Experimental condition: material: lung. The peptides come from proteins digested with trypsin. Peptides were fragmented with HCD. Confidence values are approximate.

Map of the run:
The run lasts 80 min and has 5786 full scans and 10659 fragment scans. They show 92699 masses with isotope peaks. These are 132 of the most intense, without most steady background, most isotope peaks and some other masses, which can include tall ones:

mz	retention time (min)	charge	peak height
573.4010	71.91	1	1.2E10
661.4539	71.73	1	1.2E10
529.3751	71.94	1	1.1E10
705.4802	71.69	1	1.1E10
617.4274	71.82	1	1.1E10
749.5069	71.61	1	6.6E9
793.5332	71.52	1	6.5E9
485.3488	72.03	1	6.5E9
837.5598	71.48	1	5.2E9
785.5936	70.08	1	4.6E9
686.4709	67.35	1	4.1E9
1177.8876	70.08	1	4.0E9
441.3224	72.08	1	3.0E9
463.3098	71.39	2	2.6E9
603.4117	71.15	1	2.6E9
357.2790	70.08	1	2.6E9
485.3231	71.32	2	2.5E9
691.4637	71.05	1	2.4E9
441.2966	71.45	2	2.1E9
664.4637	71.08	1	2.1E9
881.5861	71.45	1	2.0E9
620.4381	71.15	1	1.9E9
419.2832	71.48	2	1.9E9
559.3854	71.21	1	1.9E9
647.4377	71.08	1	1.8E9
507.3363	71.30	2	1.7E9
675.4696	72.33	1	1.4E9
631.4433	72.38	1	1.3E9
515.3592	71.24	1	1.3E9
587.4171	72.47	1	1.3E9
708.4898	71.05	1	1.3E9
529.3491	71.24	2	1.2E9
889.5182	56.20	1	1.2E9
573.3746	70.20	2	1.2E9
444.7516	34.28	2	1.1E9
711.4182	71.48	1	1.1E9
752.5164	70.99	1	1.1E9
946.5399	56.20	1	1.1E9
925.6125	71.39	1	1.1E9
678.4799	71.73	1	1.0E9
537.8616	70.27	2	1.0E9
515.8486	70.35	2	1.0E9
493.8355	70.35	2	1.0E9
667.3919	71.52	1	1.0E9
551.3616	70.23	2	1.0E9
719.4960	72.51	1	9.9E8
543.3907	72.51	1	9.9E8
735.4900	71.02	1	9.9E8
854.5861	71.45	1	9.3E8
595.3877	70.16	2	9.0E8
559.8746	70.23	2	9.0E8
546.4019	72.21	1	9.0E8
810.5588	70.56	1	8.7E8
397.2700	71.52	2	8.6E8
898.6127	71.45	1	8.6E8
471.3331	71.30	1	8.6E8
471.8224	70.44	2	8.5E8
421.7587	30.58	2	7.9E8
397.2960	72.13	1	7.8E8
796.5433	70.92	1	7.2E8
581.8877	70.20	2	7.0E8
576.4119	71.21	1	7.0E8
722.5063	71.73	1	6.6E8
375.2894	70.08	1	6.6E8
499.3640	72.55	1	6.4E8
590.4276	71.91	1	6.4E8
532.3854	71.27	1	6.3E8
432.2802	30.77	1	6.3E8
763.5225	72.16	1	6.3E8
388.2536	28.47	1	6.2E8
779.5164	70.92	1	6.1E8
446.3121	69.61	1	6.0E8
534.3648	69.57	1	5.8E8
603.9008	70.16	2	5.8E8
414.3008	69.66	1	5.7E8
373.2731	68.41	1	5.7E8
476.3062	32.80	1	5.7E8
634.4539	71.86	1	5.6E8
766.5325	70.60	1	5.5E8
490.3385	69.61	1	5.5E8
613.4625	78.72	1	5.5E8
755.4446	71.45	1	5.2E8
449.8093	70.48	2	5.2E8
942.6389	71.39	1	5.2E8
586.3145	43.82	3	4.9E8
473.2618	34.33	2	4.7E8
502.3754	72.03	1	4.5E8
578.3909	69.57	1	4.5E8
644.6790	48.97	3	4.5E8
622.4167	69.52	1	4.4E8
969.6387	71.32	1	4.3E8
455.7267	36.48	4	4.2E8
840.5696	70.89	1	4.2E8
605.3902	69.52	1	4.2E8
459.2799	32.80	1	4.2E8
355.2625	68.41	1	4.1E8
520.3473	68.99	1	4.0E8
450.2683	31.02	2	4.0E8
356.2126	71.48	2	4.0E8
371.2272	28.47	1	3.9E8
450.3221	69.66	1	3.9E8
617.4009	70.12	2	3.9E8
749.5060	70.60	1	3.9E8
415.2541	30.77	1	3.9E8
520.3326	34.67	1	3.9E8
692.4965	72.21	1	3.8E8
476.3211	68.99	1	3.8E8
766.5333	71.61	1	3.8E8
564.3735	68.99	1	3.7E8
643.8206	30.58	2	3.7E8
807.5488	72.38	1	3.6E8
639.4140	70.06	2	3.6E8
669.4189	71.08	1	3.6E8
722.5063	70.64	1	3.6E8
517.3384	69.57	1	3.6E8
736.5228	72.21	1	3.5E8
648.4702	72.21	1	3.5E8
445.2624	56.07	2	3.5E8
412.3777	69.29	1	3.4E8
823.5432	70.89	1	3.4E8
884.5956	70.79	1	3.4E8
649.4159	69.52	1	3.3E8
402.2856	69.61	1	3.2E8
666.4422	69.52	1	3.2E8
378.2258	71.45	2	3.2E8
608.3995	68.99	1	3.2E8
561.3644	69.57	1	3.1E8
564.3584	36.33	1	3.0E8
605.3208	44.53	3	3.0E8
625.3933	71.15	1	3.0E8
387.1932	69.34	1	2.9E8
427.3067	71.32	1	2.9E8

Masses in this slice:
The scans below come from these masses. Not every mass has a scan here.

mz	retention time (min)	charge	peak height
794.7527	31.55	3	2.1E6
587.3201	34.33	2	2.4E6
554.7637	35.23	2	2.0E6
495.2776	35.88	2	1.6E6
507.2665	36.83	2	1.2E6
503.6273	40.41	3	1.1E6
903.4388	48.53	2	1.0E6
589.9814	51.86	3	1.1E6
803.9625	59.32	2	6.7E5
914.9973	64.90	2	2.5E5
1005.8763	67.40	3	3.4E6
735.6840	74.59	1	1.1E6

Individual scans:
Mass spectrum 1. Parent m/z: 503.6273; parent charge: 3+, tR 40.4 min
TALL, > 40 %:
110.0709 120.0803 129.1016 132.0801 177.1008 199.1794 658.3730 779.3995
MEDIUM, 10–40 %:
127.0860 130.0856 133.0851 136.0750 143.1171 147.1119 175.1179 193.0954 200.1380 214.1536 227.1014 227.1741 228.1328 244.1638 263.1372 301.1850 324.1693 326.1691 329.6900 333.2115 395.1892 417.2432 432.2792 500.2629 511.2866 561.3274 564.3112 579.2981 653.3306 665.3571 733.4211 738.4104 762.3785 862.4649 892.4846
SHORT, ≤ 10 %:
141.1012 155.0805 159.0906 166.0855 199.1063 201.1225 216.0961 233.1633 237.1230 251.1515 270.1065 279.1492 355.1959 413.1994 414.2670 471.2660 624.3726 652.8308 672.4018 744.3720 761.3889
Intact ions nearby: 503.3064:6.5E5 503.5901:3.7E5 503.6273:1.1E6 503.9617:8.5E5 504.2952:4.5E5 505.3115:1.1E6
Interpreted peaks: 147.11 (y1 +K) | 333.21 (y3 +SV) | 432.28 (y4 +V) | 658.37 (y6 +PE) | 329.69 (y6(2+)) | 511.29 (b5) | 624.37 (b6 +I) | 738.41 (b7 +N) | 129.10 (y1-18) | 130.09 (y1-17) | 414.27 (y4-18) | 141.10 (b3-18(2+)) | 417.24 (b8-18(2+))
Putative peptide: LKGPDINLPEVSVK (very high, 98%)

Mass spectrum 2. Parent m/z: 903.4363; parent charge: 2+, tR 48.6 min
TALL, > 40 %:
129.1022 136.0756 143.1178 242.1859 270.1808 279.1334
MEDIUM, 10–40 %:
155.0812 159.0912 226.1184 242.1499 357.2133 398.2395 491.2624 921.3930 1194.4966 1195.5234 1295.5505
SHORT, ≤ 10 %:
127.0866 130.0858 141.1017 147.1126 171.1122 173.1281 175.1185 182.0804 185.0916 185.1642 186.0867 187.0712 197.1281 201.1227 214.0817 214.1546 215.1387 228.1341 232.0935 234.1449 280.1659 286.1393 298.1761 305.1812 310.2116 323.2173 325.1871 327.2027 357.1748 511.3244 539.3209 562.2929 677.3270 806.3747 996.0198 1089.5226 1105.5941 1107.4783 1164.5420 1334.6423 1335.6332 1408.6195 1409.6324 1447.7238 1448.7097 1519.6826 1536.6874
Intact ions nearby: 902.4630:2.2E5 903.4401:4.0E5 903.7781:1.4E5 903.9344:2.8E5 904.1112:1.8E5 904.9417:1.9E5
Interpreted peaks: 147.11 (y1 +K) | 234.14 (y2 +S) | 305.18 (y3 +A) | 491.26 (y4 +W) | 562.29 (y5 +A) | 677.33 (y6 +D) | 806.37 (y7 +E) | 921.39 (y8 +D) | 1107.48 (y9 +W) | 1194.50 (y10 +S) | 1295.55 (y11 +T) | 1408.62 (y12 +L) | 1536.69 (y13 +Q) | 270.18 (b2 +[Carbamidomethyl]-VL) | 398.24 (b3 +Q) | 511.32 (b4 +L) | 130.09 (y1-17) | 1519.68 (y13-17) | 129.10 (a1) | 242.19 (a2) | 187.07 (internal DA) | 197.13 (internal LT-18) | 214.15 (internal LQ-28) | 215.14 (internal LT) | 242.15 (internal LQ) | 159.09 (imm(W)) | 1409.63 (y12 isotope)
Putative peptide: [Carbamidomethyl]-VLQLTSWDEDAWASK (moderate, 70%)

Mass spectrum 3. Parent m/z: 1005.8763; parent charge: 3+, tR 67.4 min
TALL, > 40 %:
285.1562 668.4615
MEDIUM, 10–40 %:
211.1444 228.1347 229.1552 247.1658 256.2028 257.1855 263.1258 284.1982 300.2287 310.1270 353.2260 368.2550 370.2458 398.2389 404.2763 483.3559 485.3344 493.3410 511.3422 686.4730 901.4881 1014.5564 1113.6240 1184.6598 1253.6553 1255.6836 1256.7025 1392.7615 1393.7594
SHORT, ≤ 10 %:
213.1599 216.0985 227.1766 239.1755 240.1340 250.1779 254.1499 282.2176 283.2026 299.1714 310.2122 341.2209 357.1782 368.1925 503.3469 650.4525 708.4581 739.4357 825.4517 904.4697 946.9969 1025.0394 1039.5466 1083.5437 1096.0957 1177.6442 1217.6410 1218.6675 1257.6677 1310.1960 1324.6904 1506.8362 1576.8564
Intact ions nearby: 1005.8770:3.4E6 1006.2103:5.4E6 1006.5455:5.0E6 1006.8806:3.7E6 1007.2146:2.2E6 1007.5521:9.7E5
Interpreted peaks: 901.49 (y8) | 1014.56 (y9 +I) | 1113.62 (y10 +V) | 1184.66 (y11 +A) | 1255.68 (y12 +A) | 1392.76 (y13 +H) | 1576.86 (y15 +AL) | 1039.55 (y20(2+)) | 1096.10 (y21(2+) +L) | 1217.64 (y23(2+) +NE) | 228.13 (b2 +[Carbamidomethyl]-IG) | 285.16 (b3 +G) | 398.24 (b4 +I) | 825.45 (b8) | 370.25 (a4) | 284.20 (internal GIL) | 299.17 (internal LAN) | 341.22 (internal GGIL) | 357.18 (internal NEL) | 1393.76 (y13 isotope)
Putative peptide: [Carbamidomethyl]-IGGILANELSVDEAALHAAVIAINEAIDR (low, 40%)

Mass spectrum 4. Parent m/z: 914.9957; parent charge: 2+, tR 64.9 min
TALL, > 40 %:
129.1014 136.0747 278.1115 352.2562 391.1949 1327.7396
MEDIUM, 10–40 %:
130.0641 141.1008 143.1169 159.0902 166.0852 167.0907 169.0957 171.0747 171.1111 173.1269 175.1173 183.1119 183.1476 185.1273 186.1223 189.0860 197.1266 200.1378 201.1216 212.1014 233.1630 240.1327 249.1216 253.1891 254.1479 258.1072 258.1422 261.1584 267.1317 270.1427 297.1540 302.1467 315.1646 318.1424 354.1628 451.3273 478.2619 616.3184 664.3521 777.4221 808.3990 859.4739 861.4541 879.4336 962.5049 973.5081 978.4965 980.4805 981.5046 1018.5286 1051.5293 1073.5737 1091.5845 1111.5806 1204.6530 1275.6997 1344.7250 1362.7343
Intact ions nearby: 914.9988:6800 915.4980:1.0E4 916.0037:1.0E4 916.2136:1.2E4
Interpreted peaks: 166.09 (y1 +F) | 267.13 (y2 +T) | 354.16 (y3 +S) | 478.26 (b4) | 777.42 (b6 +WI) | 978.50 (b9 +GGS) | 1091.58 (b10 +I) | 1204.65 (b11 +L) | 1275.70 (b12 +A) | 1362.73 (b13 +S) | 249.12 (y2-18) | 1073.57 (b10-18) | 1344.73 (b13-18) | 240.13 (internal GSI-18) | 258.14 (internal GSI) | 315.16 (internal IGGS) | 136.07 (imm(Y)) | 159.09 (imm(W))
Putative peptide: KYSVWIGGSILASLSTF (very high, 99%)

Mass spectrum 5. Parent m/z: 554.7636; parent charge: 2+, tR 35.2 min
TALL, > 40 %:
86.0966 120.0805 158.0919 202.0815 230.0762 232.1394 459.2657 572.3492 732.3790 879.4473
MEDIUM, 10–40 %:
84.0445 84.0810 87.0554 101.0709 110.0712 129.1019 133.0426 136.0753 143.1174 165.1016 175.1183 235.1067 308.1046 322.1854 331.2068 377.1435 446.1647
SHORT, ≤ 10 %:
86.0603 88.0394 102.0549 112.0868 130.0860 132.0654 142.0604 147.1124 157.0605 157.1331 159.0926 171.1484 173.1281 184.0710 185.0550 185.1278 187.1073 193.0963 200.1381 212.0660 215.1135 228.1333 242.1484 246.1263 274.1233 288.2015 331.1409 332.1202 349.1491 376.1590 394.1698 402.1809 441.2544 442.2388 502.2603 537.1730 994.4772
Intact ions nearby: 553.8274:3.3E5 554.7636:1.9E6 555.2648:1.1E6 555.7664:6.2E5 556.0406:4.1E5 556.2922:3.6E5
Interpreted peaks: 175.12 (y1 +R) | 232.14 (y2 +G) | 331.21 (y3 +V) | 459.27 (y4 +Q) | 572.35 (y5 +I) | 732.38 (y6 +C[Carbamidomethyl]) | 879.45 (y7 +F) | 994.48 (y8 +D) | 230.08 (b2 +[Carbamidomethyl]-GD) | 377.14 (b3 +F) | 537.17 (b4 +C[Carbamidomethyl]) | 158.09 (y1-17) | 215.11 (y2-17) | 441.25 (y4-18) | 442.24 (y4-17) | 212.07 (b2-18) | 87.06 (a1) | 202.08 (a2) | 349.15 (a3) | 200.14 (internal QV-28) | 228.13 (internal QV) | 242.15 (internal IQ) | 246.13 (internal C[Carbamidomethyl]I-28) | 274.12 (internal C[Carbamidomethyl]I) | 308.10 (internal FC[Carbamidomethyl]) | 402.18 (internal C[Carbamidomethyl]IQ) | 84.04 (imm(Q-17)) | 86.10 (imm(L/I)) | 88.04 (imm(D)) | 101.07 (imm(Q)) | 112.09 (imm(R-17)) | 120.08 (imm(F)) | 133.04 (imm(C(cam)))
Putative peptide: [Carbamidomethyl]-GDFC[Carbamidomethyl]IQVGR (high, 90%)

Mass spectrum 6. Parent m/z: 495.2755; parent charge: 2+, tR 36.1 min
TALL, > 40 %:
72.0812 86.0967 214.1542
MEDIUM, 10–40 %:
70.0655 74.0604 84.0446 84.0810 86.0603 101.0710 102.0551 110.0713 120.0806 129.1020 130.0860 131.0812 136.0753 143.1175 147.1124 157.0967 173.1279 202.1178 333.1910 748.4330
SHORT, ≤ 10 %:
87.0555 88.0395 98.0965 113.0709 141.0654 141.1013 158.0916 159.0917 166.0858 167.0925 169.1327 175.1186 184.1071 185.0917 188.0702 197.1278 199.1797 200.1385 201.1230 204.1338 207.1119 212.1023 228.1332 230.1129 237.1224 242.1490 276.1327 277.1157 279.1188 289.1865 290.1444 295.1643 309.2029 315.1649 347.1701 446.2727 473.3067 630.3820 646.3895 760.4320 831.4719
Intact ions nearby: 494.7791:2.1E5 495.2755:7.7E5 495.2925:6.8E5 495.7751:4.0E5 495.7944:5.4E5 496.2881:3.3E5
Interpreted peaks: 147.11 (y1 +K) | 333.19 (y2 +W) | 446.27 (y3 +L) | 646.39 (y5 +SL) | 760.43 (y6 +N) | 831.47 (y7 +A) | 230.11 (b2 +[Carbamidomethyl]-TA) | 129.10 (y1-18) | 130.09 (y1-17) | 212.10 (b2-18) | 131.08 (a1) | 202.12 (a2) | 315.16 (internal NSL) | 74.06 (imm(T)) | 84.08 (imm(K-17)) | 86.10 (imm(L/I)) | 87.06 (imm(N)) | 159.09 (imm(W))
Putative peptide: [Carbamidomethyl]-TANSLLWK (moderate, 75%)

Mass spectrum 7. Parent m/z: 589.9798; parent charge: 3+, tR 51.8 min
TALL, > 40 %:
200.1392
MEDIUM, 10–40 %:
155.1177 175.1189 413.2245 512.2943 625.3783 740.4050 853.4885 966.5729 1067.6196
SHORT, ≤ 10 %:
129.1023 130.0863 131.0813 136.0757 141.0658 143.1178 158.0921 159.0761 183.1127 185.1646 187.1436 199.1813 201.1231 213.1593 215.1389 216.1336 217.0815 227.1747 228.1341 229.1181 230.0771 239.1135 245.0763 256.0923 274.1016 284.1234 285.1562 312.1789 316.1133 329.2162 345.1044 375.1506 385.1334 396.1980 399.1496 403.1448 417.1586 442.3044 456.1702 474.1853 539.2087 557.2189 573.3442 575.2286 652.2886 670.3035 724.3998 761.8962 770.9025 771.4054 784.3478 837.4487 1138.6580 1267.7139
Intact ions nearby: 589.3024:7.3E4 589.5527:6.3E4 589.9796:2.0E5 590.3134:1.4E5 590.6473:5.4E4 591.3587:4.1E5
Interpreted peaks: 175.12 (y1 +R) | 312.18 (y2 +H) | 413.22 (y3 +T) | 512.29 (y4 +V) | 625.38 (y5 +I) | 740.41 (y6 +D) | 853.49 (y7 +I) | 966.57 (y8 +I) | 1067.62 (y9 +T) | 1138.66 (y10 +A) | 770.90 (y14(2+)) | 228.13 (b2 +[Carbamidomethyl]-GI) | 285.16 (b3 +G) | 158.09 (y1-17) | 396.20 (y3-17) | 761.90 (y14-18(2+)) | 784.35 (b8-18) | 200.14 (a2) | 131.08 (internal GT-28) | 141.07 (internal GT-18) | 159.08 (internal GT) | 183.11 (internal VT-18) | 185.16 (internal IV-28) | 187.14 (internal TI-28) | 199.18 (internal II-28) | 201.12 (internal VT) | 213.16 (internal IV) | 215.14 (internal TI) | 217.08 (internal TD) | 227.17 (internal II) | 229.12 (internal ID) | 239.11 (internal TH) | 245.08 (internal DE) | 256.09 (internal GTD-18) | 274.10 (internal GTD) | 316.11 (internal DEA) | 403.14 (internal GTDE) | 417.16 (internal TDEA) | 771.41 (y14(2+) isotope)
Putative peptide: [Carbamidomethyl]-GIGTDEATIIDIVTHR (moderate, 70%)

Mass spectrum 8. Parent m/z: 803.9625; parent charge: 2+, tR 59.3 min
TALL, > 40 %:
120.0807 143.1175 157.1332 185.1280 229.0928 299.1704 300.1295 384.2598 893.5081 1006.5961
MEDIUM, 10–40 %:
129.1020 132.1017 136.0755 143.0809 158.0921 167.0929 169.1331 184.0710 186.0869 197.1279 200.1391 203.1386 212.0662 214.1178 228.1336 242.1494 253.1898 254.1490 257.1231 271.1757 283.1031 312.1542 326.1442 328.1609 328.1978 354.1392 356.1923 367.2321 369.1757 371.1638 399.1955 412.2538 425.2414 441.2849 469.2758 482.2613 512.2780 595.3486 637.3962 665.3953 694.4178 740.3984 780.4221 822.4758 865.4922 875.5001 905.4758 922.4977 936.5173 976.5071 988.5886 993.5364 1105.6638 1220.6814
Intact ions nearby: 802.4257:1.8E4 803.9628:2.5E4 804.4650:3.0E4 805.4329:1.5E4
Interpreted peaks: 132.10 (y1 +L) | 203.14 (y2 +A) | 185.13 (b2 +AL) | 242.15 (b3 +G) | 299.17 (b4 +G) | 412.25 (b5 +I) | 469.28 (b6 +G) | 665.40 (b8 +PV) | 780.42 (b9 +D) | 893.51 (b10 +L) | 1006.60 (b11 +L) | 1105.66 (b12 +V) | 875.50 (b10-18) | 988.59 (b11-18) | 157.13 (a2) | 271.18 (a4) | 384.26 (a5) | 228.13 (internal LGG) | 254.15 (internal GPV) | 257.12 (internal NAA) | 300.13 (internal NNA) | 312.15 (internal PVD) | 328.16 (internal VNN) | 367.23 (internal IGPV) | 369.18 (internal GPVD) | 371.16 (internal NNAA) | 399.20 (internal VNNA) | 425.24 (internal PVDL)
Putative peptide: ALGGIGPVDLLVNNAAL (very high, 99%)

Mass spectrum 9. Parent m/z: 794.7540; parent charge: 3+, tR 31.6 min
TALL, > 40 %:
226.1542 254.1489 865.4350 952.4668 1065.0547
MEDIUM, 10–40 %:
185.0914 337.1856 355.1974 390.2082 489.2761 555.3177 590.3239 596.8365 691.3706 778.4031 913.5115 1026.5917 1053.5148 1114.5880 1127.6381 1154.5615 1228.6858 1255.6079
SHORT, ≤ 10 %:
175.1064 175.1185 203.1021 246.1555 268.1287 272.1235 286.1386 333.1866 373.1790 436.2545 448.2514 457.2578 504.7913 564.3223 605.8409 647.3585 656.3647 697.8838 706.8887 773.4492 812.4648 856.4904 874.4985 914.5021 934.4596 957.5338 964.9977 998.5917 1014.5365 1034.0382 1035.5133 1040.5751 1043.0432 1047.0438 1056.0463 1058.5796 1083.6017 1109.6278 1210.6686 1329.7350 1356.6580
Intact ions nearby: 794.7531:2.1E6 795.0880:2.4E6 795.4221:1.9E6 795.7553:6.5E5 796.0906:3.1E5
Interpreted peaks: 175.12 (y1 +R) | 246.16 (y2 +A) | 333.19 (y3 +S) | 390.21 (y4 +G) | 489.28 (y5 +V) | 590.32 (y6 +T) | 691.37 (y7 +T) | 778.40 (y8 +S) | 865.44 (y9 +S) | 952.47 (y10 +S) | 1053.51 (y11 +T) | 1154.56 (y12 +T) | 1255.61 (y13 +T) | 1356.66 (y14 +T) | 965.00 (y19(2+)) | 1014.54 (y20(2+) +V) | 1065.05 (y21(2+) +T) | 1114.59 (y22(2+) +V) | 254.15 (b2 +[Carbamidomethyl]-PV) | 355.20 (b3 +T) | 555.32 (b5 +VT) | 812.46 (b7 +RT) | 913.51 (b8 +T) | 457.26 (b8(2+)) | 1026.59 (b9 +I) | 1127.64 (b10 +T) | 564.32 (b10(2+)) | 1228.69 (b11 +T) | 1329.74 (b12 +T) | 373.18 (y4-17) | 934.46 (y10-18) | 1035.51 (y11-18) | 1056.05 (y21-18(2+)) | 337.19 (b3-18) | 436.25 (b4-18) | 448.25 (b8-18(2+)) | 504.79 (b9-18(2+)) | 1109.63 (b10-18) | 1210.67 (b11-18) | 605.84 (b11-18(2+)) | 656.36 (b12-18(2+)) | 706.89 (b13-18(2+)) | 226.15 (a2) | 998.59 (a9) | 175.11 (internal TT-28) | 185.09 (internal TT-18) | 203.10 (internal TT)
Putative peptide: [Carbamidomethyl]-PVTVTRTTITTTTSSSTTVGSAR (high, 85%)

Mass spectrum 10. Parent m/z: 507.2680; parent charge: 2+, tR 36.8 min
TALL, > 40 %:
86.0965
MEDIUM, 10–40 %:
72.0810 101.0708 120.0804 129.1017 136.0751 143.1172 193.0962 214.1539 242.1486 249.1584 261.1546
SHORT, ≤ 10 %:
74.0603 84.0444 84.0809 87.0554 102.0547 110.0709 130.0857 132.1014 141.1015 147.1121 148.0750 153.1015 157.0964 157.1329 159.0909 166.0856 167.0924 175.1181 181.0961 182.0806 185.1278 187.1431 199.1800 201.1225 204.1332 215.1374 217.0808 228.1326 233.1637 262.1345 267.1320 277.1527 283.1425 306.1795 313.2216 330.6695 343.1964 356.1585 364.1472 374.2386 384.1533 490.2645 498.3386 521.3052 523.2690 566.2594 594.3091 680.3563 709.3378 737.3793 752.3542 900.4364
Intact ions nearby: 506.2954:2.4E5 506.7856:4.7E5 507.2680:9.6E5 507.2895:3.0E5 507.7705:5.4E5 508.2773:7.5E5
Interpreted peaks: none
Putative peptide: unknown

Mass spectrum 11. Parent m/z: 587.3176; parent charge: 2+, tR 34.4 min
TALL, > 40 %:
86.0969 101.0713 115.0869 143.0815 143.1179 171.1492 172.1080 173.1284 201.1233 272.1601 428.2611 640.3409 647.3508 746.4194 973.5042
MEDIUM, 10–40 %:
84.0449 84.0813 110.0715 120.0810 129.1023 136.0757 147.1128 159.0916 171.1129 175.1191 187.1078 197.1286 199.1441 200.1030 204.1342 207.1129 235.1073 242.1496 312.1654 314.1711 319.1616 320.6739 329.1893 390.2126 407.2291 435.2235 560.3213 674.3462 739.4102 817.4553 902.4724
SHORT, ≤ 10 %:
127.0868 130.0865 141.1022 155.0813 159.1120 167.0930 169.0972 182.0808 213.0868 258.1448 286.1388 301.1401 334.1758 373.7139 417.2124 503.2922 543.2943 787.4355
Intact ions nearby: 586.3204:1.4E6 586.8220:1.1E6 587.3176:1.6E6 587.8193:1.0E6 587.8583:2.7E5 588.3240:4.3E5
Interpreted peaks: 175.12 (y1 +R) | 329.19 (y3 +PG) | 428.26 (y4 +V) | 640.34 (y6 +PD) | 320.67 (y6(2+)) | 739.41 (y7 +V) | 902.47 (y8 +Y) | 973.50 (y9 +A) | 201.12 (b2 +TV) | 272.16 (b3 +A) | 435.22 (b4 +Y) | 312.17 (y3-17) | 417.21 (b4-18) | 173.13 (a2) | 407.23 (a4) | 334.18 (internal VAY) | 136.08 (imm(Y))
Putative peptide: TVAYVPDVPGR (very high, 99%)

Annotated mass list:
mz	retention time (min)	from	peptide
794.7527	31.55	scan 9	[Carbamidomethyl]-PVTVTRTTITTTTSSSTTVGSAR
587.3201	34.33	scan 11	TVAYVPDVPGR
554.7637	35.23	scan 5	[Carbamidomethyl]-GDFC[Carbamidomethyl]IQVGR
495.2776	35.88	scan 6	[Carbamidomethyl]-TANSLLWK (uncertain)
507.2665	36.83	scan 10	unlabelled
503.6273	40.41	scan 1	LKGPDINLPEVSVK
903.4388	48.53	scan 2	[Carbamidomethyl]-VLQLTSWDEDAWASK (uncertain)
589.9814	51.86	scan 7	[Carbamidomethyl]-GIGTDEATIIDIVTHR (uncertain)
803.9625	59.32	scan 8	ALGGIGPVDLLVNNAAL
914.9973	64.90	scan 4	KYSVWIGGSILASLSTF
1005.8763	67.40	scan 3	[Carbamidomethyl]-IGGILANELSVDEAALHAAVIAINEAIDR (only a guess)
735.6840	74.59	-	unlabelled